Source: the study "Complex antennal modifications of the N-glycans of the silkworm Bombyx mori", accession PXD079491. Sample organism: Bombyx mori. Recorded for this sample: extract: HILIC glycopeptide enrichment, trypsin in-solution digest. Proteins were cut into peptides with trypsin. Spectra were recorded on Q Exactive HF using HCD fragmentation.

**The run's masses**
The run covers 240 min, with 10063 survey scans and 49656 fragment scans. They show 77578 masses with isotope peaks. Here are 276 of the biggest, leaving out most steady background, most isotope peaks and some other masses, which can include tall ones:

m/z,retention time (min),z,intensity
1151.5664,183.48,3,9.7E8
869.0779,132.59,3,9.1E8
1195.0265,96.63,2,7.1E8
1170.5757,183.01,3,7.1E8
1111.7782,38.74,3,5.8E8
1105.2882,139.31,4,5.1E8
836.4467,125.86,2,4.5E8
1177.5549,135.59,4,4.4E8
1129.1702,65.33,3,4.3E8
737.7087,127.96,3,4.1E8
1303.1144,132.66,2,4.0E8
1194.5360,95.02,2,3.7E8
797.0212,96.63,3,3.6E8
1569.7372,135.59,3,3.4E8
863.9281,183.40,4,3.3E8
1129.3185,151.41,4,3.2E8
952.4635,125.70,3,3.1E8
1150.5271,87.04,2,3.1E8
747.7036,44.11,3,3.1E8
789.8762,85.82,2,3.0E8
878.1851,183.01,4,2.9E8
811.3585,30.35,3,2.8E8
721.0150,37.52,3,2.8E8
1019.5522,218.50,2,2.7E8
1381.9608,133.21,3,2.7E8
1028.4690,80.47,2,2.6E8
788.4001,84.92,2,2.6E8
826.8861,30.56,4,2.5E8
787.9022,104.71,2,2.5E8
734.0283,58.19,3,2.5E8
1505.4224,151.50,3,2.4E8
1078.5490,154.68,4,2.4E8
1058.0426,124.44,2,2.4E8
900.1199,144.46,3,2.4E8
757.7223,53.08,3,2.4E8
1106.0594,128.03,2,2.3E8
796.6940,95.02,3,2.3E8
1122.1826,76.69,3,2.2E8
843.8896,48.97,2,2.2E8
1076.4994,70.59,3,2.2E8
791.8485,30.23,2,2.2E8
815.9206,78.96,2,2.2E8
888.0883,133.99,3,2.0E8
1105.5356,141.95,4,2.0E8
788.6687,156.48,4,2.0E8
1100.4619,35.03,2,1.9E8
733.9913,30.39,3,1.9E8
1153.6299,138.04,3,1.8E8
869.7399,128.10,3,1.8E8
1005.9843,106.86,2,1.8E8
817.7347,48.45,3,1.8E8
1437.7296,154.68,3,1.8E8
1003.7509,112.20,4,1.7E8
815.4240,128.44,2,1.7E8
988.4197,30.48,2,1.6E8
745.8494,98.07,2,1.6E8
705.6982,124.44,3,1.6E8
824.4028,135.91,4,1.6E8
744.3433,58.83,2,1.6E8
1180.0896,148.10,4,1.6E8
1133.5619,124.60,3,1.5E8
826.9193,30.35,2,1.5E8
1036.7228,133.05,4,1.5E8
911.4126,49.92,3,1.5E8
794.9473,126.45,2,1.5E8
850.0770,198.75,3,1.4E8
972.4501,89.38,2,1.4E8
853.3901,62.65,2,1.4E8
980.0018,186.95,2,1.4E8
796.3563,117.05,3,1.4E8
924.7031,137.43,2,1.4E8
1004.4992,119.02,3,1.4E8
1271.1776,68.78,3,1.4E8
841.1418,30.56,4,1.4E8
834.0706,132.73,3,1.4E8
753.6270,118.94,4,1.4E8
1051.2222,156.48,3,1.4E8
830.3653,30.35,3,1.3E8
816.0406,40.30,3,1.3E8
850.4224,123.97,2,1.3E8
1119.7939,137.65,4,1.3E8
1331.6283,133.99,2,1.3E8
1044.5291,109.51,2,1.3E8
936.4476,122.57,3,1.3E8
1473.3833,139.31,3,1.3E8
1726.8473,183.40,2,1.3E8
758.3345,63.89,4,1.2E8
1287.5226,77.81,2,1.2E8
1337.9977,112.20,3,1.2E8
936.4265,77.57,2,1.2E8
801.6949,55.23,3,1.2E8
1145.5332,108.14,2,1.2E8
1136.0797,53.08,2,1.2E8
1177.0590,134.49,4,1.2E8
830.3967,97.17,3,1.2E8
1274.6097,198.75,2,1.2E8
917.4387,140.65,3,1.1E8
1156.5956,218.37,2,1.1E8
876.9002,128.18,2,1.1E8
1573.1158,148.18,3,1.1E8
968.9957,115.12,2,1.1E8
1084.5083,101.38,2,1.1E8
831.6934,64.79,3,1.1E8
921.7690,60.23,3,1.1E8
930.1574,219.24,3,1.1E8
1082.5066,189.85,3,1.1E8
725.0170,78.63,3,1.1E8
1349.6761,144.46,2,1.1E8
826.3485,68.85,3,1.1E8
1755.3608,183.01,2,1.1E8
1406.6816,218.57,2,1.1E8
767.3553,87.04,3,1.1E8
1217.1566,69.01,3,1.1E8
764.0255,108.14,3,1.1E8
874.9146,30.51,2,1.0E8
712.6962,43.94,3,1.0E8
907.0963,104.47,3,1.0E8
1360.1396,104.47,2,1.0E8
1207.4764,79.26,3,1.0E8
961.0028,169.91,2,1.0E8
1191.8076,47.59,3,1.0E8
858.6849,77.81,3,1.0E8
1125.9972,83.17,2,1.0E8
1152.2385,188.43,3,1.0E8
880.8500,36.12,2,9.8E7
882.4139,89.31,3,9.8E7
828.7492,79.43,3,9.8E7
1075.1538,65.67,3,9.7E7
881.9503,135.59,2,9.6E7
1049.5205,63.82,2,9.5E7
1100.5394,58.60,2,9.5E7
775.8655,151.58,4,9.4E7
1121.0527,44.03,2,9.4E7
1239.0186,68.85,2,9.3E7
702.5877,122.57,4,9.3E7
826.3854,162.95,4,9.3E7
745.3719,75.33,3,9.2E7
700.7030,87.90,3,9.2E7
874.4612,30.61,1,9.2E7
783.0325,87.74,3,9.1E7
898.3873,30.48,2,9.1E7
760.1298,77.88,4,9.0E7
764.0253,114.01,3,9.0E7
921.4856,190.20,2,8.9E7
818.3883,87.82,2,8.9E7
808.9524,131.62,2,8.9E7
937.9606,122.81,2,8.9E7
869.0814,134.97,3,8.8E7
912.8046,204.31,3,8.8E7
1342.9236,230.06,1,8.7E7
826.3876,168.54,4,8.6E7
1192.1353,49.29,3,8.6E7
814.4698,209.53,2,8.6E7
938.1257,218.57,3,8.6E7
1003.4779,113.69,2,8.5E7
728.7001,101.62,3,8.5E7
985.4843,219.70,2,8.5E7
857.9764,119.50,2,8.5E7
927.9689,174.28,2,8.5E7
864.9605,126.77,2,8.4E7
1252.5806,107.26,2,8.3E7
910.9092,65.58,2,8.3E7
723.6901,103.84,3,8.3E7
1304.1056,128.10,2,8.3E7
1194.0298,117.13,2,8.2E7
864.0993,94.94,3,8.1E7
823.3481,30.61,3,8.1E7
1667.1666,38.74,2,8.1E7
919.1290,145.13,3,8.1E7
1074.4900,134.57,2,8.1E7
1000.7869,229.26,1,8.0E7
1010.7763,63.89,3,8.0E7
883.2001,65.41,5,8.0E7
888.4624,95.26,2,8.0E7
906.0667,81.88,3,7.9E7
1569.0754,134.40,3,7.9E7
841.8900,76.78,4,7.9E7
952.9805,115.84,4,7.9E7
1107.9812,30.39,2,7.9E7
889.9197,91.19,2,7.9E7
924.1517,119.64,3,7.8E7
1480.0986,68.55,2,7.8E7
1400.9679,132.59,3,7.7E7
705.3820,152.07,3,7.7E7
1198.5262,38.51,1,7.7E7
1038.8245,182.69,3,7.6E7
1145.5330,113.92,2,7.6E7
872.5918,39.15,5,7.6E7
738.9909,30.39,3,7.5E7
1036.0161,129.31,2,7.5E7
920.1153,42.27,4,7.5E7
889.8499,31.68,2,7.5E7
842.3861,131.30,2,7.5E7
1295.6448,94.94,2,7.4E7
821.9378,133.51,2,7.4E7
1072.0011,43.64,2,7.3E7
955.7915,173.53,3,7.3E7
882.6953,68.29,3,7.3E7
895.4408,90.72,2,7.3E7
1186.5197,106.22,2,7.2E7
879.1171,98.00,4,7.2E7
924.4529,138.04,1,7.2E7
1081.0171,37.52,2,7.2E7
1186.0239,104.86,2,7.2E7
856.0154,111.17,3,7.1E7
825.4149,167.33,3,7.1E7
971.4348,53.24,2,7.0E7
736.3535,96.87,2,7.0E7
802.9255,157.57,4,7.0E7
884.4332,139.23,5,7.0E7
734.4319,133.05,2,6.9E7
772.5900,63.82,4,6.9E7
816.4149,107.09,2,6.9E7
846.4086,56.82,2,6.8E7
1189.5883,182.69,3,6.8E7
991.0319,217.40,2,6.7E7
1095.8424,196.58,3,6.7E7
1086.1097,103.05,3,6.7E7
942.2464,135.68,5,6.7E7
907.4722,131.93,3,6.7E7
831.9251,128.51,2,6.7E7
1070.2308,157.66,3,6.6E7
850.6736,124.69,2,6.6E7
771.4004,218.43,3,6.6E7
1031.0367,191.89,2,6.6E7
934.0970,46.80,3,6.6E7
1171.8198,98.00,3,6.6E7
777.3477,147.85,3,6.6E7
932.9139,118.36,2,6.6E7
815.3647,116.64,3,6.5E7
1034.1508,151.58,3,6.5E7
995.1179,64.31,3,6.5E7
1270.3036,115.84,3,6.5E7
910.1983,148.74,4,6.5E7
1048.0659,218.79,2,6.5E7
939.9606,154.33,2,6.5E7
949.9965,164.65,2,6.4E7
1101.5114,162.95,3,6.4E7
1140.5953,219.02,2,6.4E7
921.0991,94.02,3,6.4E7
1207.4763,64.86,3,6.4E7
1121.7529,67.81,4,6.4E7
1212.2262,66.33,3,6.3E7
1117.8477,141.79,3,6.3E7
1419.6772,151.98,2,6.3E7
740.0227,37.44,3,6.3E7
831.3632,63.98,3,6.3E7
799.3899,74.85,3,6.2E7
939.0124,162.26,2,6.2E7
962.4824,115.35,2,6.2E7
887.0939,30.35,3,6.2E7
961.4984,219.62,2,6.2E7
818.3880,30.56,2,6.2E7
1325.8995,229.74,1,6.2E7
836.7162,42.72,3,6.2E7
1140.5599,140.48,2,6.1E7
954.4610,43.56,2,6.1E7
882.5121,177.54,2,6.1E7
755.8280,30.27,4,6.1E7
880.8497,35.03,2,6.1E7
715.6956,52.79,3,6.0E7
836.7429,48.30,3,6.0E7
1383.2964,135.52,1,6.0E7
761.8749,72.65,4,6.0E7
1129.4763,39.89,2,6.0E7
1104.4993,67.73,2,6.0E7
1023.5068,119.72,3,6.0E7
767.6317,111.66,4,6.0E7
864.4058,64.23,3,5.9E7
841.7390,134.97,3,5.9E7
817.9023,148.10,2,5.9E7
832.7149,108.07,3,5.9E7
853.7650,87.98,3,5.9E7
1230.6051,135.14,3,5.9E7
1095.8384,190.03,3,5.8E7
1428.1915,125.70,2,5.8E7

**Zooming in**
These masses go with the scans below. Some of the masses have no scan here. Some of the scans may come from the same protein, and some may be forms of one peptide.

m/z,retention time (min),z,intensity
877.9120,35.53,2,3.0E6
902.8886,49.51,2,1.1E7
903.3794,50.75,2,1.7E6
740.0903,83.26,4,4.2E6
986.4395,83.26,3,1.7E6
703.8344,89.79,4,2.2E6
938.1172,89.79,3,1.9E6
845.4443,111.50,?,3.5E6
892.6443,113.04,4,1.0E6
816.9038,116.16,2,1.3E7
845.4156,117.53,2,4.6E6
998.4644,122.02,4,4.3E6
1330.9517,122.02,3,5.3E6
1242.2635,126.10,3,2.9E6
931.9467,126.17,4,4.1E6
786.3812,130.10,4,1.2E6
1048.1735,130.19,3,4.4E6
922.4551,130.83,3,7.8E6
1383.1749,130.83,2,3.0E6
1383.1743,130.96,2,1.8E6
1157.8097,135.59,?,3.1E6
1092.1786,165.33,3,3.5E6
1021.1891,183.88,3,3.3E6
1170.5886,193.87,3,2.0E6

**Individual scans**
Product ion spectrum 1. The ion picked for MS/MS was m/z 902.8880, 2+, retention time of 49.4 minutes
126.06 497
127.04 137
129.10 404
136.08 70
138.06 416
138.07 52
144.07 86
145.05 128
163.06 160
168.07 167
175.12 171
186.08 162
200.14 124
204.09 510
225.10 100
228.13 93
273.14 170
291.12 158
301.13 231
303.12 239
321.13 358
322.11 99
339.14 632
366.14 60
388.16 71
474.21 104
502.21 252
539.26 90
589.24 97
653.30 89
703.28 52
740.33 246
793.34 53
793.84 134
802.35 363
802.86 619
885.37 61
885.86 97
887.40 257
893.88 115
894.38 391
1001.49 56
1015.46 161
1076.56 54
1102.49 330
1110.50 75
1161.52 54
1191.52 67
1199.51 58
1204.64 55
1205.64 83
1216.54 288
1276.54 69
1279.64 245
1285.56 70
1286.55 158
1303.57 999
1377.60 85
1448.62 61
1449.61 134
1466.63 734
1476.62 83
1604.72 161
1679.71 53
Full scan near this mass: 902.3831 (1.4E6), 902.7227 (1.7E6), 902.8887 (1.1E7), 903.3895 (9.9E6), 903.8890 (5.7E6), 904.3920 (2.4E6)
Fragment annotation: 136.08: Imm-Y | 175.12: y1 | 225.10: internal-SH | 273.14: internal-HY-CO | 301.13: internal-HY | 321.13: b3-H2O | 322.11: b3-NH3 | 339.14: b3 | 388.16: internal-SHY | 474.21: a4 | 502.21: b4 | 539.26: y4 | 589.24: b5 | 653.30: y5 | 703.28: b6 | 740.33: y6 | 793.34: y13-H2O++ | 793.84: y13-NH3++ | 802.35: y13++ | 802.86: y13++ M+1 | 887.40: y7 | 893.88: p-H2O++ | 894.38: p-NH3++ | 1015.46: y8 | 1102.49: y9 | 1199.51: y10-NH3 | 1216.54: y10 | 1285.56: y11-H2O | 1286.55: y11-NH3 | 1303.57: y11 | 1448.62: y12-H2O | 1449.61: y12-NH3 | 1466.63: y12
Sequence: NSHYSNSQFSNSNYR (prob. 99%)
Protein: Uncharacterized protein (A0A8R2M5H8)

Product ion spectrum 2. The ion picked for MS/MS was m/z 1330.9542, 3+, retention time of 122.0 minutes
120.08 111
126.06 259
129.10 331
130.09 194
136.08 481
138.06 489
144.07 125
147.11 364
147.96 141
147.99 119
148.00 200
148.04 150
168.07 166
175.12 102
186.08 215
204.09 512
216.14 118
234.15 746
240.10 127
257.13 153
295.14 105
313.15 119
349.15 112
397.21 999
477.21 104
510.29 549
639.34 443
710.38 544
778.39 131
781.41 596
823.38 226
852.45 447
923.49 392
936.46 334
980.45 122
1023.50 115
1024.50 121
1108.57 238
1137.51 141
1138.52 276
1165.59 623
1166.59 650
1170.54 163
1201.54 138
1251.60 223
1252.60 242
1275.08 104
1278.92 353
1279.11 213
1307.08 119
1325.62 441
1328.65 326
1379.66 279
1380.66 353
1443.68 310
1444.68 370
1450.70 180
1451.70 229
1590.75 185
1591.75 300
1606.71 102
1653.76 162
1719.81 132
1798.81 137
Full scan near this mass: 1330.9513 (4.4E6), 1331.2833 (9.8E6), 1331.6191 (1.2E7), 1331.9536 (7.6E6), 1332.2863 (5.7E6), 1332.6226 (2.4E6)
Fragment annotation: 120.08: Imm-F | 129.10: y1-H2O | 130.09: y1-NH3 | 136.08: Imm-Y | 147.11: y1 | 216.14: y2-H2O | 234.15: y2 | 257.13: internal-QQ | 295.14: internal-PSQ-H2O | 313.15: internal-PSQ | 349.15: internal-QGY | 397.21: y3 | 477.21: internal-QGYQ | 510.29: y4 | 639.34: y5 | 710.38: y6 | 781.41: y7 | 823.38: b8 | 852.45: y8 | 923.49: y9 | 936.46: b9 | 1108.57: y11 | 1138.52: b11 | 1165.59: y12 | 1166.59: y12 M+1 | 1251.60: b12 | 1252.60: b12 M+1 | 1328.65: y13 | 1379.66: b13 | 1380.66: b13 M+1 | 1443.68: y14 | 1444.68: y14 M+1 | 1450.70: b14 | 1451.70: b14 M+1 | 1590.75: y15 | 1591.75: y15 M+1
Sequence: ASPSQSQHISDLQASDGSQGYQQFDYGGQAAAAEIYSK (prob. 99%)
Protein: Uncharacterized protein (A0A8R2M5H8)

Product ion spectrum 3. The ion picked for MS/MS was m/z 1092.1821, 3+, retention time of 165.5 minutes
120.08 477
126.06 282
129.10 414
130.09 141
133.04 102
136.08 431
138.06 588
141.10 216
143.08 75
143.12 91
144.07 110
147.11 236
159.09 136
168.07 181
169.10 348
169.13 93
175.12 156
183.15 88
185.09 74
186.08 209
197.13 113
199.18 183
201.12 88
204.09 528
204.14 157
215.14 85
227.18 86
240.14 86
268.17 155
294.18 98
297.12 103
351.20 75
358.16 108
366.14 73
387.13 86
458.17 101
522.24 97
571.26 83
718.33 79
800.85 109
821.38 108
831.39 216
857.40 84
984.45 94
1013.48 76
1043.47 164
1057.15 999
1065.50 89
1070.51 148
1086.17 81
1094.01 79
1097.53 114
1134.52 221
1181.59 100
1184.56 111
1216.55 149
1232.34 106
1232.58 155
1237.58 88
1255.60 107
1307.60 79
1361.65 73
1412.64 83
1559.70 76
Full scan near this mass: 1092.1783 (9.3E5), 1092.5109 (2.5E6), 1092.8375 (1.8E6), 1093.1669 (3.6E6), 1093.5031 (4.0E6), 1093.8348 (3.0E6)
Fragment annotation: 129.10: y1-H2O | 130.09: y1-NH3 | 147.11: y1 | 159.09: Imm-W | 204.14: y2 | 215.14: a2 | 358.16: b3 | 821.38: y7 | 1086.17: p-NH3+++ | 1134.52: y10 | 1237.58: b11-H2O | 1255.60: b11 | 1361.65: y12
Sequence: LEDLGQQTQNQWDNLENLGQQTQDSWGK isolated at M+1 (prob. 80%) or LEDLGQQTQNQWDN[+0.9840]LENLGQQTQDSWGK (prob. 10%)
Protein: Uncharacterized protein (A0A8R2M5H8)

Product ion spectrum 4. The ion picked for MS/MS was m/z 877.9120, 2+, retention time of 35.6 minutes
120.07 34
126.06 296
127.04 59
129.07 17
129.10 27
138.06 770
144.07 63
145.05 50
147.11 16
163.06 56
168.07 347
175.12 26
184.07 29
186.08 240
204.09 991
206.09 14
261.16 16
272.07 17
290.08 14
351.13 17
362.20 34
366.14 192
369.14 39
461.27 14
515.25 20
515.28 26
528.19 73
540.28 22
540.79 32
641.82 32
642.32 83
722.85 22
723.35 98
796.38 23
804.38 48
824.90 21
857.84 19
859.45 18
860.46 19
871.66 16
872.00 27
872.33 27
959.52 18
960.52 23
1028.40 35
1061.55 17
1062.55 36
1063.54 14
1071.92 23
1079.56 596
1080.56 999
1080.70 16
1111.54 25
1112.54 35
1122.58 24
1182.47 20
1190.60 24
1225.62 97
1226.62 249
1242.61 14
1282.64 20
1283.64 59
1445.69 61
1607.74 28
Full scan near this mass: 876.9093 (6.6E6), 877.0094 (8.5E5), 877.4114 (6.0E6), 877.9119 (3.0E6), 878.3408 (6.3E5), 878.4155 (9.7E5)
Fragment annotation: 129.10: y1-H2O | 138.06: HexNAc fragment oxonium | 144.07: HexNAc fragment oxonium | 147.11: y1 | 168.07: HexNAc-2H2O oxonium | 186.08: HexNAc-H2O oxonium | 204.09: HexNAc oxonium | 261.16: y2 | 362.20: y3 | 366.14: HexHexNAc oxonium | 461.27: y4 | 515.28: b5 | 528.19: Hex2HexNAc oxonium | 540.28: Y1++ | 540.79: Y1++ M+1 | 641.82: Y2++ | 642.32: Y2++ M+1 | 722.85: Y3++ | 723.35: Y3++ M+1 | 1079.56: Y1 | 1080.56: Y1 M+1 | 1225.62: Y1+Fuc | 1226.62: Y1+Fuc M+1 | 1282.64: Y2 | 1283.64: Y2 M+1
Sequence: STIN[+876.3223]VTNK isolated at M+2 (prob. 90%)
Protein: Uncharacterized protein (A0A8R2M5H8)

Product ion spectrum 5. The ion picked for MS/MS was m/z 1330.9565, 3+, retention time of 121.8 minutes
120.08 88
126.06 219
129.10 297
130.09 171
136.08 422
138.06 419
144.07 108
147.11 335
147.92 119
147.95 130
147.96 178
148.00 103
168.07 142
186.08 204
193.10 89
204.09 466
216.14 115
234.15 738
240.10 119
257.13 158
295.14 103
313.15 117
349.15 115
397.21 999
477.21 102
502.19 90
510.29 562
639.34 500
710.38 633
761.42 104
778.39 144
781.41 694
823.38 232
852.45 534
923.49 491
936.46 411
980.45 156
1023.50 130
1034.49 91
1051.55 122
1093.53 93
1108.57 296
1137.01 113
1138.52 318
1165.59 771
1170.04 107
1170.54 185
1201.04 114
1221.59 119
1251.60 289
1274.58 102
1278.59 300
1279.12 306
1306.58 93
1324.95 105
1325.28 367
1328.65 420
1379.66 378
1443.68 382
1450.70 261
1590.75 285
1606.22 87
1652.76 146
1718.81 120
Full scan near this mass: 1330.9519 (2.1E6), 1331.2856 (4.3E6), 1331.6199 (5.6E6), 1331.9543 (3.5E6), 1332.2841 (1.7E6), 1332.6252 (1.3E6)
The same precursor as scan 2 and at about the same time. Shared peaks include that scan's y7, y8, y9, y11, y12, y13, y14 and y15.
Fragment annotation: 120.08: Imm-F | 129.10: y1-H2O | 130.09: y1-NH3 | 136.08: Imm-Y | 147.11: y1 | 216.14: y2-H2O | 234.15: y2 | 257.13: internal-QQ | 295.14: internal-PSQ-H2O | 313.15: internal-PSQ | 349.15: internal-QGY | 397.21: y3 | 477.21: internal-QGYQ | 510.29: y4 | 639.34: y5 | 710.38: y6 | 781.41: y7 | 823.38: b8 | 852.45: y8 | 923.49: y9 | 936.46: b9 | 1023.50: b10 | 1051.55: y10 | 1108.57: y11 | 1137.01: b22++ | 1138.52: b11 | 1165.59: y12 | 1170.04: y22++ | 1170.54: y22++ M+1 | 1201.04: b23++ | 1251.60: b12 | 1274.58: b24++ | 1306.58: y25++ | 1325.28: p-NH3+++ | 1328.65: y13 | 1379.66: b13 | 1443.68: y14 | 1450.70: b14 | 1590.75: y15 | 1652.76: b16 | 1718.81: y16
Sequence: ASPSQSQHISDLQASDGSQGYQQFDYGGQAAAAEIYSK (prob. 99%)
Protein: Uncharacterized protein (A0A8R2M5H8)

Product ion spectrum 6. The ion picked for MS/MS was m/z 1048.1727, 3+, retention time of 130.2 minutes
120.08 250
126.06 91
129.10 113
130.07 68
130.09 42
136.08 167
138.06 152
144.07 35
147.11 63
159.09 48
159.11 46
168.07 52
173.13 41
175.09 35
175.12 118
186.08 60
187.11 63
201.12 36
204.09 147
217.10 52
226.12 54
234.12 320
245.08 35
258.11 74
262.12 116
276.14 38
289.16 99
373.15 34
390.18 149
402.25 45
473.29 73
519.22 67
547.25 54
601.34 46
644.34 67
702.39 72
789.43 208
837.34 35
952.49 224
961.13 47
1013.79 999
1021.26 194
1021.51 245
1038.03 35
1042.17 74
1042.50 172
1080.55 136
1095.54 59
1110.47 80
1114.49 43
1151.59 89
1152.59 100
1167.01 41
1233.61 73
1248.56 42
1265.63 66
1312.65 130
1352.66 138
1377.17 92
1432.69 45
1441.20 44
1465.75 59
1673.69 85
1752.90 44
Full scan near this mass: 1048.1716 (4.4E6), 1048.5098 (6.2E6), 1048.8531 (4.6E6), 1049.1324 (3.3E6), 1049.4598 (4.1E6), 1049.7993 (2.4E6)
Fragment annotation: 120.08: Imm-F | 136.08: Imm-Y | 173.13: internal-SL-CO | 175.12: y1 | 201.12: internal-SL | 234.12: a2 | 258.11: internal-QE | 262.12: b2 | 276.14: internal-FQ | 289.16: y2 | 373.15: b3-NH3 | 390.18: b3 | 402.25: y3 | 473.29: y4 | 519.22: b4 | 601.34: y5 | 702.39: y6 | 789.43: y7 | 952.49: y8 | 961.13: y26+++ | 1038.03: y19++ | 1042.17: p-H2O+++ | 1042.50: p-NH3+++ | 1080.55: y9 | 1095.54: y20++ | 1151.59: y10 | 1152.59: y10 M+1 | 1233.61: y22++ | 1265.63: y11 | 1312.65: y24++ | 1352.66: y12 | 1377.17: y25++ | 1432.69: y26-NH3++ | 1441.20: y26++ | 1465.75: y13 | 1752.90: y16
Sequence: NFQEGTYLDNAHSSLLSNAQYSTQAINR (prob. 99%)
Protein: Uncharacterized protein (A0A8R2M5H8)

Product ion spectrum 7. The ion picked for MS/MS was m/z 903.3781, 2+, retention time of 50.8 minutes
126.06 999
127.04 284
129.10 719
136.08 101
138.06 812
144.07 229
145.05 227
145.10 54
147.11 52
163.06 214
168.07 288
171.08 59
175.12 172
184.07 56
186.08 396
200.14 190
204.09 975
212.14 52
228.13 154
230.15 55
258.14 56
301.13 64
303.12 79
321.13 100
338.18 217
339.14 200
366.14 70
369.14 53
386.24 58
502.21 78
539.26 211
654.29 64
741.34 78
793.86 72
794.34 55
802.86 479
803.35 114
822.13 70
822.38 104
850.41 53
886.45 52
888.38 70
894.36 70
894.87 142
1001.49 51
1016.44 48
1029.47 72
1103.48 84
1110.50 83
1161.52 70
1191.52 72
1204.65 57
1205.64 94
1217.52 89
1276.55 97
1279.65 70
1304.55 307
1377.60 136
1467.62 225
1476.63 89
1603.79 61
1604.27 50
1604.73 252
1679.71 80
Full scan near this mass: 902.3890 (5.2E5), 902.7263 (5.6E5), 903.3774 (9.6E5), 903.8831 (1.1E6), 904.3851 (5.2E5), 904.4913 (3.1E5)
Against scan 1, the neutral mass is about 0.98 Da heavier. Recurring here: that scan's b3, b4, y1 and y4. Shifted by that mass: that scan's y5 to 654.29, y7 to 888.38, y8 to 1016.44, y9 to 1103.48, y10 to 1217.52.
Fragment annotation: 136.08: Imm-Y | 175.12: y1 | 184.07: b2-H2O | 321.13: b3-H2O | 338.18: y2 | 339.14: b3 | 502.21: b4 | 539.26: y4 | 654.29: y5 | 888.38: y7 | 894.87: p-NH3++ | 1016.44: y8 | 1103.48: y9 | 1217.52: y10 | 1304.55: y11 | 1467.62: y12
Sequence: NSHYSNSQFSN[+0.9840]SNYR (prob. 98%)
Protein: Uncharacterized protein (A0A8R2M5H8)

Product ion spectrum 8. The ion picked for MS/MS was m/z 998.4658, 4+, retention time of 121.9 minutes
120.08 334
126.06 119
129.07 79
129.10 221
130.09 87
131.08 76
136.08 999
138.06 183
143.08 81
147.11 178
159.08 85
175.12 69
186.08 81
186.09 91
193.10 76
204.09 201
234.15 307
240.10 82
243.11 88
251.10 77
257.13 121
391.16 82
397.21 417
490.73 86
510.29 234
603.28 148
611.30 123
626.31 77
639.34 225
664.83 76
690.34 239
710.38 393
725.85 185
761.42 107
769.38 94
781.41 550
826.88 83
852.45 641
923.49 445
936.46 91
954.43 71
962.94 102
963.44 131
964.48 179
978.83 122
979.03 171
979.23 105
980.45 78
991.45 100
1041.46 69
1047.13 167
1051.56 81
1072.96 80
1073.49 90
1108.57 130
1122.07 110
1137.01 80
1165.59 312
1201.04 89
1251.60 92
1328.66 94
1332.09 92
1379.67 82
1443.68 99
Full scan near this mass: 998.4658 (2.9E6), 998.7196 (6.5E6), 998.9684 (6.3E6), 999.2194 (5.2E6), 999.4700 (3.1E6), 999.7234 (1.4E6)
The same neutral mass as scan 2, at another charge and at about the same time. The peaks in common include that scan's y6, y7, y8, y9, y11, y12, y13 and y14.
Fragment annotation: 120.08: Imm-F | 129.10: y1-H2O | 130.09: y1-NH3 | 131.08: a2 | 136.08: Imm-Y | 143.08: internal-AA | 147.11: y1 | 159.08: b2 | 186.09: internal-QG | 234.15: y2 | 243.11: internal-GGQ | 251.10: internal-YS | 257.13: internal-QQ | 391.16: internal-QFD | 397.21: y3 | 510.29: y4 | 626.31: b12++ | 639.34: y5 | 664.83: y13++ | 690.34: b13++ | 710.38: y6 | 725.85: b14++ | 769.38: b15++ | 781.41: y7 | 826.88: b16++ | 852.45: y8 | 923.49: y9 | 936.46: b9 | 954.43: b19-NH3++ | 962.94: b19++ | 963.44: b19++ M+1 | 991.45: b20++ | 1051.56: y10 | 1108.57: y11 | 1137.01: b22++ | 1165.59: y12 | 1201.04: b23++ | 1251.60: b12 | 1328.66: y13 | 1332.09: b25++ | 1379.67: b13 | 1443.68: y14
Sequence: ASPSQSQHISDLQASDGSQGYQQFDYGGQAAAAEIYSK (prob. 99%)
Protein: Uncharacterized protein (A0A8R2M5H8)

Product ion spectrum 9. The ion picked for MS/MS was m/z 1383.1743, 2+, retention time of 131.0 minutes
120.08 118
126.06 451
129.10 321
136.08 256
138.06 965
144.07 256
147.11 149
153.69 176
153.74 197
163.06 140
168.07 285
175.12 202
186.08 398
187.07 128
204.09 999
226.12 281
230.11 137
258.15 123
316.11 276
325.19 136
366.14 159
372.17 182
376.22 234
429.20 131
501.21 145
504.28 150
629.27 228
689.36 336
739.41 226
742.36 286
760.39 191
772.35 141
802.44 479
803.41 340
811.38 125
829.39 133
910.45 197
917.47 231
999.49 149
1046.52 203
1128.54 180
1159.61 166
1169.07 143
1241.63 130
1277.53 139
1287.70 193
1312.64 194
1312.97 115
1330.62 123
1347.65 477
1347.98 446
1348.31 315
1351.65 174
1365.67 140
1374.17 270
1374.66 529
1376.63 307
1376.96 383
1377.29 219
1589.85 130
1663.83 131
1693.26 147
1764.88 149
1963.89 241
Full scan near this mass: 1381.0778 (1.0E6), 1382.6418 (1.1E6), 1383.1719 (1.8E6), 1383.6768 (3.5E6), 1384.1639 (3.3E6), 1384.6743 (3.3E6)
Fragment annotation: 120.08: Imm-F | 129.10: y1-H2O | 147.11: y1 | 187.07: b2 | 258.15: y2-NH3 | 316.11: b3 | 376.22: y3 | 429.20: b4 | 504.28: y4 | 689.36: y6 | 772.35: b7 | 802.44: y7 | 917.47: y8 | 1046.52: y9 | 1159.61: y10 | 1169.07: y20++ | 1287.70: y11 | 1347.65: y23++ | 1374.17: p-H2O++ | 1374.66: p-NH3++ | 1663.83: y14 | 1764.88: y15 | 1963.89: b17
Sequence: ADELSQQTQTNFDKLEDLGQQTQK (prob. 99%)
Protein: Uncharacterized protein (A0A8R2M5H8)

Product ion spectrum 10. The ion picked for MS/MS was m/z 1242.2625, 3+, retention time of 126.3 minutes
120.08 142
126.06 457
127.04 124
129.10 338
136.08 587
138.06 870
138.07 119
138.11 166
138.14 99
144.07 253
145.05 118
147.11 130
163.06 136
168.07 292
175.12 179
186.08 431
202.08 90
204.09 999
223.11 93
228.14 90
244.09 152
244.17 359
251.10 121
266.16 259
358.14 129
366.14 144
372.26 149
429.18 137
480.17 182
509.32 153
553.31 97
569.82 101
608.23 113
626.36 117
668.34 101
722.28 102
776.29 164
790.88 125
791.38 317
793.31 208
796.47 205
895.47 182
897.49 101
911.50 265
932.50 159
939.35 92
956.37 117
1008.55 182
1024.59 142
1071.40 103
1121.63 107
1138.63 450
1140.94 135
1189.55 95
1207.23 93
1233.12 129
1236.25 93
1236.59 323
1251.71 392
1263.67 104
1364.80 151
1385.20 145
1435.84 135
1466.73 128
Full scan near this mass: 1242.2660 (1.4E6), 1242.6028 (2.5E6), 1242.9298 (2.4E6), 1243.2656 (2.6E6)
Fragment annotation: 129.10: y1-H2O | 136.08: Imm-Y | 147.11: y1 | 202.08: internal-SN | 223.11: a2 | 228.14: internal-IN | 244.09: internal-DQ | 244.17: y2 | 251.10: b2 | 266.16: internal-HK | 358.14: internal-NDQ | 372.26: y3 | 429.18: internal-DQNA | 480.17: b4 | 509.32: y4 | 569.82: y10++ | 608.23: b5 | 626.36: y11++ | 722.28: b6 | 776.29: b7-NH3 | 793.31: b7 | 796.47: y7 | 911.50: y8 | 932.50: y17++ | 939.35: b8-NH3 | 956.37: b8 | 1024.59: y9 | 1071.40: b9 | 1138.63: y10 | 1236.25: p-H2O+++ | 1236.59: p-NH3+++ | 1251.71: y11 | 1263.67: y23++ | 1364.80: y12 | 1385.20: y25++ | 1435.84: y13 | 1466.73: y26++
Sequence: YSNDQNAYDQYNSNALANNEAIINIDTSVHKPK (prob. 99%)
Protein: Uncharacterized protein (A0A8R2M5H8)

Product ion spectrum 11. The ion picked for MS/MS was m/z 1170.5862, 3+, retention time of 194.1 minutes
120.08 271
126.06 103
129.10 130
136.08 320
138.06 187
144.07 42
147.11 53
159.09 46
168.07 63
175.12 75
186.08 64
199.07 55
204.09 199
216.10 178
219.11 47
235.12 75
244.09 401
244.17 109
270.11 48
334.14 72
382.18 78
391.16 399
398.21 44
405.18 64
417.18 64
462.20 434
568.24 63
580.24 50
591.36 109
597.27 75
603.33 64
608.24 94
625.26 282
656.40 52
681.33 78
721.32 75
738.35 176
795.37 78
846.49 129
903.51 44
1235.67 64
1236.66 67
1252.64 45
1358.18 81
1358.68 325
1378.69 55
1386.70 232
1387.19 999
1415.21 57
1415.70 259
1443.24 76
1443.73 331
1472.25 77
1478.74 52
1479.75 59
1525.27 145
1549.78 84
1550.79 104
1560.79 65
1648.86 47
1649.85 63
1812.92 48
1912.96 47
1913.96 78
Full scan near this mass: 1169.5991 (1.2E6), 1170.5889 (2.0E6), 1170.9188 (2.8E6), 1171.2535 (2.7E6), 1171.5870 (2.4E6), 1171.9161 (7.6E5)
Fragment annotation: 136.08: Imm-Y | 175.12: y1 | 681.33: b11++ | 738.35: b12++ | 1415.70: y25++ | 1472.25: y26++ | 1913.96: b16-H2O
Sequence: DC[+57.0215]KYIQNPTQLNMLIVGYGTGNIYLNMYGR (prob. 45%) or AFENFRFFWINVAGHSVPRDNPEGTNAFLR isolated at M+1 (prob. 5%)
Protein: Anaphase-promoting complex subunit 4 (A0A8R2G927), if the peptide is right

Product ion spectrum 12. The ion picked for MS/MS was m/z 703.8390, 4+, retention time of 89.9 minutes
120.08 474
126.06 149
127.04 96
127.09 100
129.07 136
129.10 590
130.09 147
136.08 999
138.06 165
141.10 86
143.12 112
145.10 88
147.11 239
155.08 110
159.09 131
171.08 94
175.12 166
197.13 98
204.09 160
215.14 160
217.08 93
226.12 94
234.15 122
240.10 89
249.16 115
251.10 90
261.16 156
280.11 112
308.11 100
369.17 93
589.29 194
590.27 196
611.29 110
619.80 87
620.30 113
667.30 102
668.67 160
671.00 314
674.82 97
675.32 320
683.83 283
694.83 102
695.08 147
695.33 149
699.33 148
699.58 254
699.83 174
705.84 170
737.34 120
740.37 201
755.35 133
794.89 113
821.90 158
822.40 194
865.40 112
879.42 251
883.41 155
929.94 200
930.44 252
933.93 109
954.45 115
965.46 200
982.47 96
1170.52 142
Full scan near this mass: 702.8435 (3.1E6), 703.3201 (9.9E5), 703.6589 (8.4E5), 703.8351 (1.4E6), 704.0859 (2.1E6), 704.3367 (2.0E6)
Fragment annotation: 120.08: Imm-F | 129.10: y1-H2O | 130.09: y1-NH3 | 136.08: Imm-Y | 147.11: y1 | 215.14: a2 | 217.08: internal-TD | 261.16: y2 | 369.17: b6-H2O++ | 590.27: b5-H2O | 611.29: y10-NH3++ | 619.80: y10++ | 620.30: y15+++ | 667.30: b11++ | 674.82: y11-H2O++ | 675.32: y11-NH3++ | 683.83: y11++ | 699.33: p-H2O++++ | 699.58: p-NH3++++ | 699.83: p-NH3++++ M+1 | 737.34: b6-H2O | 740.37: y12++ | 755.35: b6 | 821.90: y13++ | 822.40: y13++ M+1 | 865.40: b7-H2O | 879.42: y14++ | 883.41: b7 | 929.94: y15++ | 930.44: y15++ M+1 | 954.45: b8 | 965.46: y16++ | 982.47: y8 | 1170.52: b10
Sequence: EINHNFQATDYIQQQNNDHLQNK (prob. 99%)
Protein: Uncharacterized protein (A0A8R2M5H8)

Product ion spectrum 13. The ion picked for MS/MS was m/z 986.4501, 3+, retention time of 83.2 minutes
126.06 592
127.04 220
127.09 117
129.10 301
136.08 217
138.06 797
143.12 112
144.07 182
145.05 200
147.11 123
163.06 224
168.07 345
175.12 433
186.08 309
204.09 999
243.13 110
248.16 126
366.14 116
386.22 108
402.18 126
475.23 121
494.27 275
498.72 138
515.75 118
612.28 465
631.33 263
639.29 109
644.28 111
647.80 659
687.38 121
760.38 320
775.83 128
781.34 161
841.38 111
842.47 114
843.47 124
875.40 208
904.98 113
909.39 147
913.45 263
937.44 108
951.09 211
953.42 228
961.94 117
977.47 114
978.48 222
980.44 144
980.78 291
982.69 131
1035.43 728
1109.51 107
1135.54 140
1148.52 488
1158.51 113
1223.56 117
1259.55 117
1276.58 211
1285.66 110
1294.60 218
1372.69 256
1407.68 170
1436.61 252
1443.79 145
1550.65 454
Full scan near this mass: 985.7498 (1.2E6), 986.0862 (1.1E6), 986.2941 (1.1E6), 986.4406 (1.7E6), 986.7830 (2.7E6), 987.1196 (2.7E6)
Fragment annotation: 136.08: Imm-Y | 175.12: y1 | 402.18: b3 | 494.27: y4 | 498.72: b8++ | 612.28: b10++ | 631.33: y5 | 639.29: b11-NH3++ | 644.28: b5 | 647.80: b11++ | 760.38: y6 | 775.83: y12++ | 781.34: b6 | 841.38: b14++ | 875.40: y7 | 909.39: b7 | 980.44: p-H2O+++ | 980.78: p-NH3+++ | 1035.43: y8 | 1109.51: b9 | 1148.52: y9 | 1223.56: b10 | 1259.55: y10-NH3 | 1276.58: y10 | 1294.60: b11 | 1407.68: b12 | 1436.61: y11 | 1550.65: y12
Sequence: YTHNQHQSLNAINC[+57.0215]QIC[+57.0215]DEHGYVR (prob. 99%)
Protein: Uncharacterized protein (A0A8R2M5H8)

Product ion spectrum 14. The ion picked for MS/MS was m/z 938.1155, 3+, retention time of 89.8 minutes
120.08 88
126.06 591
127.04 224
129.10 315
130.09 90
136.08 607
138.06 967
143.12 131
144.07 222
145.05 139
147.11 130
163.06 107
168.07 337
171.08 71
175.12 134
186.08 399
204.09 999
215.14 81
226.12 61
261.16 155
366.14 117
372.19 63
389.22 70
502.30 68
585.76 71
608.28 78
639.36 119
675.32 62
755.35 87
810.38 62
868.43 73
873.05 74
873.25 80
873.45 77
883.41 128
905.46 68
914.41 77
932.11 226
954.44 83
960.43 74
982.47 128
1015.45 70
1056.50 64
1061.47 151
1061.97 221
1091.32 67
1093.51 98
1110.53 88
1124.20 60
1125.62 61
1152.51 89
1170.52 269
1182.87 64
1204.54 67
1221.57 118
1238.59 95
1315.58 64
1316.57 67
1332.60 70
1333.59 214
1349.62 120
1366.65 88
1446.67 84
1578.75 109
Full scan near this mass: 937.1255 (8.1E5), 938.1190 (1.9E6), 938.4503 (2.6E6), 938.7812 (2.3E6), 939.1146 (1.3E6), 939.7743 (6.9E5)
Same neutral mass as scan 12, at another charge and at about the same time. Shared peaks include that scan's b6, b7, b8, b10, y1, y2 and y8.
Fragment annotation: 120.08: Imm-F | 129.10: y1-H2O | 130.09: y1-NH3 | 136.08: Imm-Y | 147.11: y1 | 215.14: a2 | 261.16: y2 | 372.19: y3-NH3 | 389.22: y3 | 502.30: y4 | 585.76: b10++ | 608.28: b5 | 639.36: y5 | 675.32: y11-NH3++ | 755.35: b6 | 868.43: y7 | 883.41: b7 | 932.11: p-H2O+++ | 954.44: b8 | 982.47: y8 | 1093.51: y9-NH3 | 1110.53: y9 | 1152.51: b10-H2O | 1170.52: b10 | 1221.57: y10-NH3 | 1238.59: y10 | 1315.58: b11-H2O | 1316.57: b11-H2O M+1 | 1333.59: b11 | 1349.62: y11-NH3 | 1366.65: y11 | 1446.67: b12
Sequence: EINHNFQATDYIQQQNNDHLQNK (prob. 99%)
Protein: Uncharacterized protein (A0A8R2M5H8)

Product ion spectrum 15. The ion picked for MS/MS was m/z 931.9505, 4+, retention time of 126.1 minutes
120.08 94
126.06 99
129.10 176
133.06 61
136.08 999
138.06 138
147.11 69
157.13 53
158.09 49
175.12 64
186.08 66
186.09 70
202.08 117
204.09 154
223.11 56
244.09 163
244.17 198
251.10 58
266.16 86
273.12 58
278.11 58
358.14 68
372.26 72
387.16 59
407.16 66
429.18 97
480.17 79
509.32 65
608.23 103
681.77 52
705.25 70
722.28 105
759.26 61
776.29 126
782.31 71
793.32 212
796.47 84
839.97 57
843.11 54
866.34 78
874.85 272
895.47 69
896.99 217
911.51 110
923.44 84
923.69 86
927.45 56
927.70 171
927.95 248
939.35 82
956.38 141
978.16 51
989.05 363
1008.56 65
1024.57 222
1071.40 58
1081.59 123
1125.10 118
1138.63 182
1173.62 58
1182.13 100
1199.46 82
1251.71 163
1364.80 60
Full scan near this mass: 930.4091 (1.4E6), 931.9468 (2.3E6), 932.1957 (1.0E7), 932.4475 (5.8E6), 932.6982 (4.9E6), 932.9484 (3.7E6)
Same neutral mass as scan 10, in a different charge state and at about the same time. Recurring here: scan 10's y1, y2, y3, y4, y7, y10, y11 and y12.
Fragment annotation: 129.10: y1-H2O | 136.08: Imm-Y | 147.11: y1 | 158.09: internal-NA-CO | 186.09: internal-NA | 202.08: internal-SN | 223.11: a2 | 244.09: internal-DQ | 244.17: y2 | 251.10: b2 | 266.16: y7+++ | 273.12: internal-SNA | 278.11: internal-YN | 358.14: internal-NDQ | 372.26: y3 | 387.16: internal-NSNA | 407.16: internal-YDQ | 429.18: internal-DQNA | 480.17: b4 | 509.32: y4 | 608.23: b5 | 705.25: b6-NH3 | 722.28: b6 | 776.29: b7-NH3 | 793.32: b7 | 796.47: y7 | 839.97: y15++ | 896.99: y16++ | 927.45: p-H2O++++ | 927.70: p-NH3++++ | 927.95: p-NH3++++ M+1 | 939.35: b8-NH3 | 956.38: b8 | 978.16: y26+++ | 989.05: y18++ | 1071.40: b9 | 1081.59: y20++ | 1125.10: y21++ | 1138.63: y10 | 1173.62: y22-NH3++ | 1182.13: y22++ | 1199.46: b10 | 1251.71: y11 | 1364.80: y12
Sequence: YSNDQNAYDQYNSNALANNEAIINIDTSVHKPK (prob. 99%)
Protein: Uncharacterized protein (A0A8R2M5H8)

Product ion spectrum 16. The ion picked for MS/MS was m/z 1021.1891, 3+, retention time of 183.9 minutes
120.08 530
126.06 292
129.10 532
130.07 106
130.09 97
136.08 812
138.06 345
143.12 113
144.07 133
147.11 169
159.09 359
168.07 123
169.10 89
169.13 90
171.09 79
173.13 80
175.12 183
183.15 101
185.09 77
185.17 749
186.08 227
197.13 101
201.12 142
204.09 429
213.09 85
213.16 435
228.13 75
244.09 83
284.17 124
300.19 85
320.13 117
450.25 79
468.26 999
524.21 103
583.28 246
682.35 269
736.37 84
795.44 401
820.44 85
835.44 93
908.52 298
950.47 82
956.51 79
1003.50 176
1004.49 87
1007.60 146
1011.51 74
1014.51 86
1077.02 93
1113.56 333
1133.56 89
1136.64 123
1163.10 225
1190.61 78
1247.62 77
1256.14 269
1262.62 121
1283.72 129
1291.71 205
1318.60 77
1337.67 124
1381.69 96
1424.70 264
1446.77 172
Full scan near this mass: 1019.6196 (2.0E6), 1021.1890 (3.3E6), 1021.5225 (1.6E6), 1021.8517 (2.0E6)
Fragment annotation: 120.08: Imm-F | 129.10: y1-H2O | 130.09: y1-NH3 | 136.08: Imm-Y | 147.11: y1 | 159.09: Imm-W | 173.13: internal-LS-CO | 185.09: internal-PS | 185.17: a2 | 201.12: internal-LS | 213.09: internal-DP | 213.16: b2 | 244.09: internal-QD | 284.17: y2 | 300.19: b3 | 450.25: y4-H2O | 468.26: y4 | 524.21: internal-SSYW | 583.28: y5 | 682.35: y6 | 736.37: b6 | 795.44: y7 | 835.44: b7 | 908.52: y8 | 956.51: y16++ | 1007.60: y9 | 1077.02: b18++ | 1113.56: y19++ | 1133.56: b19++ | 1136.64: y10 | 1163.10: y20++ | 1247.62: y21-NH3++ | 1256.14: y21++ | 1283.72: y11 | 1337.67: y22++ | 1424.70: y24++ | 1446.77: y12
Sequence: VLSSYWVAQDSSYKYFEVILVDPSHK isolated at M+1 (prob. 99%)
Protein: Ribosomal protein L15 (RpL15, Q5UAS3)

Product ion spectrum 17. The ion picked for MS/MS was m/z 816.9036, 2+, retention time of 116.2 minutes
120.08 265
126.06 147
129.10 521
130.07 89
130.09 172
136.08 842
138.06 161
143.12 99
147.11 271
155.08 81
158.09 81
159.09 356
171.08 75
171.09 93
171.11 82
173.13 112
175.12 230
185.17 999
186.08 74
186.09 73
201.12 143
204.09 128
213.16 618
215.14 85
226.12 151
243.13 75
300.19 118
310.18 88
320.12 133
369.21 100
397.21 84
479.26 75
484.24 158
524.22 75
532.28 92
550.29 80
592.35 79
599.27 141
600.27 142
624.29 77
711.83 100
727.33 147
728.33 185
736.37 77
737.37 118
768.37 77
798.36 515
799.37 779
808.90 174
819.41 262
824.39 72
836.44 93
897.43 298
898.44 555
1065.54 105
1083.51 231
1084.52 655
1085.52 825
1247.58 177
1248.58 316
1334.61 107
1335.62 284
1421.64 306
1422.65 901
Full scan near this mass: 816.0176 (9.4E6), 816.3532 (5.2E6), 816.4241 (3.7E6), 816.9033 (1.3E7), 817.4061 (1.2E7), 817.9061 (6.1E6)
Fragment annotation: 129.10: y1-H2O | 130.09: y1-NH3 | 136.08: Imm-Y | 147.11: y1 | 159.09: Imm-W | 185.17: a2 | 213.16: b2 | 300.19: b3 | 310.18: y2 | 369.21: b4-H2O | 397.21: y3 | 484.24: y4 | 524.22: internal-SSYW | 532.28: b5-H2O | 550.29: b5 | 599.27: y5 | 727.33: y6 | 736.37: b6 | 798.36: y7 | 897.43: y8 | 1083.51: y9
Sequence: VLSSYWVAQDSSYK (prob. 99%)
Protein: Ribosomal protein L15 (RpL15, Q5UAS3)

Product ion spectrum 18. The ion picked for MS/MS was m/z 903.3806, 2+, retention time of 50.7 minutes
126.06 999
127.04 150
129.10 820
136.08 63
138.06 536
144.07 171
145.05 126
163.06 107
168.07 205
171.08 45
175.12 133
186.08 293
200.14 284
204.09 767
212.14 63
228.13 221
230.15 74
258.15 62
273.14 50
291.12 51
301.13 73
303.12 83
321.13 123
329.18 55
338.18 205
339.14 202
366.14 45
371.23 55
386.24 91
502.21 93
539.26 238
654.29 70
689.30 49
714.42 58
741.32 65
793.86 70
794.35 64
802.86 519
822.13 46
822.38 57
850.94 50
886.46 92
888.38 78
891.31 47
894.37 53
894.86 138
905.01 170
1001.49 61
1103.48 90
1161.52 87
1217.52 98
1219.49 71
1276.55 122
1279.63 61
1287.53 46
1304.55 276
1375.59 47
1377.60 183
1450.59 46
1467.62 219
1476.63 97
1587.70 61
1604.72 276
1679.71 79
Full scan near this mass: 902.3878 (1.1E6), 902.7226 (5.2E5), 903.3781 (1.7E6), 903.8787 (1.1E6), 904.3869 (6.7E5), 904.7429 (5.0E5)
Same precursor as scan 7 and at about the same time. Recurring here: that scan's y2, y4, y5, y7, y9, y10, y11 and y12.
Fragment annotation: 136.08: Imm-Y | 175.12: y1 | 321.13: b3-H2O | 338.18: y2 | 339.14: b3 | 502.21: b4 | 539.26: y4 | 654.29: y5 | 741.32: y6 | 888.38: y7 | 894.37: p-H2O++ | 894.86: p-NH3++ | 1103.48: y9 | 1217.52: y10 | 1287.53: y11-NH3 | 1304.55: y11 | 1467.62: y12
Sequence: NSHYSNSQFSN[+0.9840]SNYR (prob. 95%)
Protein: Uncharacterized protein (A0A8R2M5H8)

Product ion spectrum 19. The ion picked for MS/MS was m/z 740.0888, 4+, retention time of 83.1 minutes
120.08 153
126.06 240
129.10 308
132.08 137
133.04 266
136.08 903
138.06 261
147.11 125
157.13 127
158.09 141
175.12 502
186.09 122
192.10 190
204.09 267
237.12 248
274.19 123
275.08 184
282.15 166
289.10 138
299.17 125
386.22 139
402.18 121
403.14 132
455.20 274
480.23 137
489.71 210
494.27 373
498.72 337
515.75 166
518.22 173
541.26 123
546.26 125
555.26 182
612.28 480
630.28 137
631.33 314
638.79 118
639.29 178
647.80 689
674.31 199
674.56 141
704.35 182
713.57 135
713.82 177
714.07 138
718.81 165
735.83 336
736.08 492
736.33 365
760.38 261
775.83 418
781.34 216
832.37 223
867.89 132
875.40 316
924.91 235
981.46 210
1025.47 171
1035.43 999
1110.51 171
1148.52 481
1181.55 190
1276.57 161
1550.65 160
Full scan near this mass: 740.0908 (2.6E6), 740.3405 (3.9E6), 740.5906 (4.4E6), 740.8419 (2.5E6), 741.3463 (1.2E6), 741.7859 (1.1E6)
The same neutral mass as scan 13, in a different charge state and at about the same time. The peaks in common include that scan's y5, y6, y7, y8, y9, y10, y12 and y12++.
Fragment annotation: 133.04: Imm-C(cam) | 136.08: Imm-Y | 158.09: y1-NH3 | 175.12: y1 | 186.09: internal-NA | 237.12: a2 | 274.19: y2 | 275.08: internal-NC[+57.0215] | 289.10: internal-C[+57.0215]Q | 299.17: internal-LNA | 402.18: b3 | 403.14: internal-NC[+57.0215]Q | 455.20: b7++ | 489.71: b8-H2O++ | 494.27: y4 | 498.72: b8++ | 518.22: y8++ | 546.26: b9-H2O++ | 555.26: b9++ | 612.28: b10++ | 630.28: y10-NH3++ | 631.33: y5 | 638.79: y10++ | 639.29: b11-NH3++ | 647.80: b11++ | 704.35: b12++ | 718.81: y11++ | 735.83: p-NH3++++ | 736.08: p-NH3++++ M+1 | 736.33: p-NH3++++ M+2 | 760.38: y6 | 775.83: y12++ | 781.34: b6 | 832.37: y13++ | 867.89: y14++ | 875.40: y7 | 924.91: y15++ | 981.46: y16++ | 1035.43: y8 | 1148.52: y9 | 1276.57: y10 | 1550.65: y12
Sequence: YTHNQHQSLNAINC[+57.0215]QIC[+57.0215]DEHGYVR (prob. 99%)
Protein: Uncharacterized protein (A0A8R2M5H8)

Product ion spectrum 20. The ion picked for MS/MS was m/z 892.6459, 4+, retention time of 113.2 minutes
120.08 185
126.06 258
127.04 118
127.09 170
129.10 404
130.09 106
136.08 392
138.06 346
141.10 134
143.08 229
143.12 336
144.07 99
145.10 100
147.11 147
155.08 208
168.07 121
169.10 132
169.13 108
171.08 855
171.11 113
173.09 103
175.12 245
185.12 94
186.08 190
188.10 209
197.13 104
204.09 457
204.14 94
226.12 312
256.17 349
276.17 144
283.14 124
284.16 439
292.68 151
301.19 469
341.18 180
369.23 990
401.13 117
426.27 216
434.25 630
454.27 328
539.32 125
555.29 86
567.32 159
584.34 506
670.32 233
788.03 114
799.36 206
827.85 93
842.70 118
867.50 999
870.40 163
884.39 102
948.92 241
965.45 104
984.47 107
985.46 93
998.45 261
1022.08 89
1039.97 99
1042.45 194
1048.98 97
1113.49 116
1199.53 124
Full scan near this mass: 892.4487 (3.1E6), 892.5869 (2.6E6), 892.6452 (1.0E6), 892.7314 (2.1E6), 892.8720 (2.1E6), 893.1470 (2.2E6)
Fragment annotation: 120.08: Imm-F | 145.10: a2 | 155.08: b2-H2O | 173.09: b2 | 175.12: y1 | 185.12: y3++ | 369.23: y3 | 555.29: y5 | 670.32: y6 | 799.36: y7 | 827.85: b14++ | 842.70: b22+++ | 870.40: y8 | 884.39: b15++ | 948.92: b16++ | 998.45: b17++ | 1039.97: b18-H2O++ | 1042.45: y10 | 1048.98: b18++ | 1113.49: b19++
Sequence: TAPRPDDLC[+57.0215]DDNFHLEVTEGNEGDAEDADPPR (prob. 90%)
Protein: TRUD domain-containing protein (A0A8R2R3N1)

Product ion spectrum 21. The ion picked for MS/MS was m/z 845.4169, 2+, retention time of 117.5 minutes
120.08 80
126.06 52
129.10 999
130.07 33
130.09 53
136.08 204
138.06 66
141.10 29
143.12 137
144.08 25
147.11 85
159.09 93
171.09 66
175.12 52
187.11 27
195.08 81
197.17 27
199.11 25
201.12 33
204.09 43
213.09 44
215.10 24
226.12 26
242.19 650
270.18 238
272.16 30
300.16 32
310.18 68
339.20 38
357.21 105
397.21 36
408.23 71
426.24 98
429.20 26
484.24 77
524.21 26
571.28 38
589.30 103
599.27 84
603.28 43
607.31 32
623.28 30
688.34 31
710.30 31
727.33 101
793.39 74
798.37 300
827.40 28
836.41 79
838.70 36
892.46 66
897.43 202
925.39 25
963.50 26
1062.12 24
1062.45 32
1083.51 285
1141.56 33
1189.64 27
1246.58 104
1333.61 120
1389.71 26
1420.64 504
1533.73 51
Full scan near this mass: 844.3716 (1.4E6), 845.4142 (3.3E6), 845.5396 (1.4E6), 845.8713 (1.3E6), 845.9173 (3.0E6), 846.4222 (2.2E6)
Compared with scan 17, the neutral mass is about 57.03 Da heavier. Shared peaks include scan 17's y2, y3, y4, y5, y6, y7, y8 and y9. Shifted by that mass: that scan's b2 to 270.18, b3 to 357.21, b5 to 607.31, b6 to 793.39.
Fragment annotation: 129.10: a1 | 130.09: y1-NH3 | 136.08: Imm-Y | 147.11: y1 | 159.09: Imm-W | 201.12: internal-LS | 242.19: a2 | 270.18: b2 | 310.18: y2 | 339.20: b3-H2O | 357.21: b3 | 397.21: y3 | 426.24: b4-H2O | 484.24: y4 | 524.21: internal-SSYW | 589.30: b5-H2O | 599.27: y5 | 607.31: b5 | 710.30: y6-NH3 | 727.33: y6 | 793.39: b6 | 798.37: y7 | 836.41: p-H2O++ | 892.46: b7 | 897.43: y8 | 963.50: b8 | 1083.51: y9 | 1246.58: y10 | 1333.61: y11 | 1420.64: y12 | 1533.73: y13
Sequence: [+57.0215]-VLSSYWVAQDSSYK (prob. 85%)
Protein: Ribosomal protein L15 (RpL15, Q5UAS3)

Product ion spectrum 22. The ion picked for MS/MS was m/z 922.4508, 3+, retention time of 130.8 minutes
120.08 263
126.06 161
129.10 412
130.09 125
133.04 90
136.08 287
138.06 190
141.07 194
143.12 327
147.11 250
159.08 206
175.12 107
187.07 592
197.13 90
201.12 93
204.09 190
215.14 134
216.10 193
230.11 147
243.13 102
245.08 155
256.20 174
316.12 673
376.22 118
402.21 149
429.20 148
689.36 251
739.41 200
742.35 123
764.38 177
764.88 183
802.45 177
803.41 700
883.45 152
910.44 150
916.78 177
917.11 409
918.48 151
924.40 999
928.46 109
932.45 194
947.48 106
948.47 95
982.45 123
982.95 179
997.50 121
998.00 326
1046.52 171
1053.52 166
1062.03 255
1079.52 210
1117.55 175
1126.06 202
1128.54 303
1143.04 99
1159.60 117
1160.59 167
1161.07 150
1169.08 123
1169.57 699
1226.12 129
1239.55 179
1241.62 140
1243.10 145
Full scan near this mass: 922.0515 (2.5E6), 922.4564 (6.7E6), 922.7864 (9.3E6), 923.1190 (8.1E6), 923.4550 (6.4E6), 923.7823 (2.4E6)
The same neutral mass as scan 9, at another charge and at about the same time. Recurring here: that scan's b4, y1, y3, y6, y7, y9, y10 and y20++.
Fragment annotation: 120.08: Imm-F | 129.10: y1-H2O | 130.09: y1-NH3 | 147.11: y1 | 159.08: a2 | 187.07: b2 | 316.12: b3 | 376.22: y3 | 429.20: b4 | 689.36: y6 | 802.45: y7 | 916.78: p-NH3+++ | 917.11: p-NH3+++ M+1 | 982.45: b17++ | 982.95: b17++ M+1 | 997.50: y17++ | 1046.52: y9 | 1159.60: y10 | 1169.08: y20++
Sequence: ADELSQQTQTNFDKLEDLGQQTQK (prob. 90%)
Protein: Uncharacterized protein (A0A8R2M5H8)
Apparently also in the isolation window: AYHEQLSVAEITNAC[+57.0215]FEPANQM[+15.9949]VK, 3+, precursor 922.78. Ions: 742.35: b6 | 803.41: y7 | 928.46: b8 | 932.45: y8 | 1079.52: y9 | 1128.54: b10 | 1239.55: y10 | 1241.62: b11

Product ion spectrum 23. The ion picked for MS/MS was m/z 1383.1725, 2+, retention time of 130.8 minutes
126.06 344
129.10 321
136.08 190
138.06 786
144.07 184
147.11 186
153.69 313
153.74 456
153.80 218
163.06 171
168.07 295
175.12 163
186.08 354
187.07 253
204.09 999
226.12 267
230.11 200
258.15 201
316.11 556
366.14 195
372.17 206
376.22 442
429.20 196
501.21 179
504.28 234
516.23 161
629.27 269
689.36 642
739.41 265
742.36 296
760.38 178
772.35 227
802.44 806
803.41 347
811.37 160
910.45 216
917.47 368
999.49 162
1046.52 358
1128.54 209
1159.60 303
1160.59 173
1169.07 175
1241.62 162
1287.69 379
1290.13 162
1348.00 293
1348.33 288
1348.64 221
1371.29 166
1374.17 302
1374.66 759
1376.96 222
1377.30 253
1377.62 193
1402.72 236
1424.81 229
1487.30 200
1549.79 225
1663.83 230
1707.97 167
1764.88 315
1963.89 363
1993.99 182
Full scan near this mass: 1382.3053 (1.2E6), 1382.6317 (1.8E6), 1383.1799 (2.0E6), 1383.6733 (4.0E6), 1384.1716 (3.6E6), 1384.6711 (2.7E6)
Same neutral mass as scan 22, in a different charge state and at about the same time. Recurring here: scan 22's b4, y1, y3, y6, y7, y9, y10 and y20++.
Fragment annotation: 129.10: y1-H2O | 147.11: y1 | 187.07: b2 | 230.11: internal-QT | 258.15: y2-NH3 | 316.11: b3 | 376.22: y3 | 429.20: b4 | 504.28: y4 | 516.23: b5 | 689.36: y6 | 772.35: b7 | 802.44: y7 | 917.47: y8 | 1046.52: y9 | 1159.60: y10 | 1169.07: y20++ | 1287.69: y11 | 1290.13: y22++ | 1374.17: p-H2O++ | 1374.66: p-NH3++ | 1402.72: y12 | 1549.79: y13 | 1663.83: y14 | 1764.88: y15 | 1963.89: b17 | 1993.99: y17
Sequence: ADELSQQTQTNFDKLEDLGQQTQK (prob. 99%)
Protein: Uncharacterized protein (A0A8R2M5H8)

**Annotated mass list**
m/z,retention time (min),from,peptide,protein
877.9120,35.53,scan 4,STIN[+876.3223]VTNK isolated at M+2,Uncharacterized protein (A0A8R2M5H8)
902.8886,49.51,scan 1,NSHYSNSQFSNSNYR,Uncharacterized protein (A0A8R2M5H8)
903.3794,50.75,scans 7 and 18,NSHYSNSQFSN[+0.9840]SNYR,Uncharacterized protein (A0A8R2M5H8)
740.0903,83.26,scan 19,YTHNQHQSLNAINC[+57.0215]QIC[+57.0215]DEHGYVR,Uncharacterized protein (A0A8R2M5H8)
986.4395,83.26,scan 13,YTHNQHQSLNAINC[+57.0215]QIC[+57.0215]DEHGYVR,Uncharacterized protein (A0A8R2M5H8)
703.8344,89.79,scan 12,EINHNFQATDYIQQQNNDHLQNK,Uncharacterized protein (A0A8R2M5H8)
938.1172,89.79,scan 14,EINHNFQATDYIQQQNNDHLQNK,Uncharacterized protein (A0A8R2M5H8)
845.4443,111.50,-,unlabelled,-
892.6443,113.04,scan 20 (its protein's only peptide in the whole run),TAPRPDDLC[+57.0215]DDNFHLEVTEGNEGDAEDADPPR,TRUD domain-containing protein (A0A8R2R3N1) (rests on one peptide)
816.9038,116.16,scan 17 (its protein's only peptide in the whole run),VLSSYWVAQDSSYK,RpL15 (rests on one peptide)
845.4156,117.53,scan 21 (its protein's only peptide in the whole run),[+57.0215]-VLSSYWVAQDSSYK,RpL15 (rests on one peptide)
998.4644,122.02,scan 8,ASPSQSQHISDLQASDGSQGYQQFDYGGQAAAAEIYSK,Uncharacterized protein (A0A8R2M5H8)
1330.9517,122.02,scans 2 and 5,ASPSQSQHISDLQASDGSQGYQQFDYGGQAAAAEIYSK,Uncharacterized protein (A0A8R2M5H8)
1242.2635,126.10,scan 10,YSNDQNAYDQYNSNALANNEAIINIDTSVHKPK,Uncharacterized protein (A0A8R2M5H8)
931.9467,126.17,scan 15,YSNDQNAYDQYNSNALANNEAIINIDTSVHKPK,Uncharacterized protein (A0A8R2M5H8)
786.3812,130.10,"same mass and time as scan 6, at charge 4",NFQEGTYLDNAHSSLLSNAQYSTQAINR,Uncharacterized protein (A0A8R2M5H8)
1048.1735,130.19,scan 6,NFQEGTYLDNAHSSLLSNAQYSTQAINR,Uncharacterized protein (A0A8R2M5H8)
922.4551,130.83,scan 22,ADELSQQTQTNFDKLEDLGQQTQK,Uncharacterized protein (A0A8R2M5H8)
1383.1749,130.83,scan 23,ADELSQQTQTNFDKLEDLGQQTQK,Uncharacterized protein (A0A8R2M5H8)
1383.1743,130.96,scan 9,ADELSQQTQTNFDKLEDLGQQTQK,Uncharacterized protein (A0A8R2M5H8)
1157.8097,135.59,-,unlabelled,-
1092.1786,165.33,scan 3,LEDLGQQTQNQWDNLENLGQQTQDSWGK isolated at M+1 (uncertain),Uncharacterized protein (A0A8R2M5H8)
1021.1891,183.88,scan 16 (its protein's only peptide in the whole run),VLSSYWVAQDSSYKYFEVILVDPSHK isolated at M+1,RpL15 (rests on one peptide)
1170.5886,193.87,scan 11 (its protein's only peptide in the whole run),DC[+57.0215]KYIQNPTQLNMLIVGYGTGNIYLNMYGR (only a guess),"Anaphase-promoting complex subunit 4 (A0A8R2G927), if the peptide is right (rests on one peptide)"

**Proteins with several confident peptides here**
- Scans 1, 2, 3, 4, 5, 6, 7, 8, 9, 10, 12, 13, 14, 15, 18, 19, 22 and 23: 9 peptides of Uncharacterized protein (A0A8R2M5H8). These scans cover residues 115-157, 162-199, 209-241, 401-424, 466-493, 606-629, 924-931 and 1080-1102 of its 1151 residues.
- Scans 16, 17 and 21: 2 peptides of Ribosomal protein L15 (RpL15, Q5UAS3). These scans cover residues 115-140 of its 204 residues.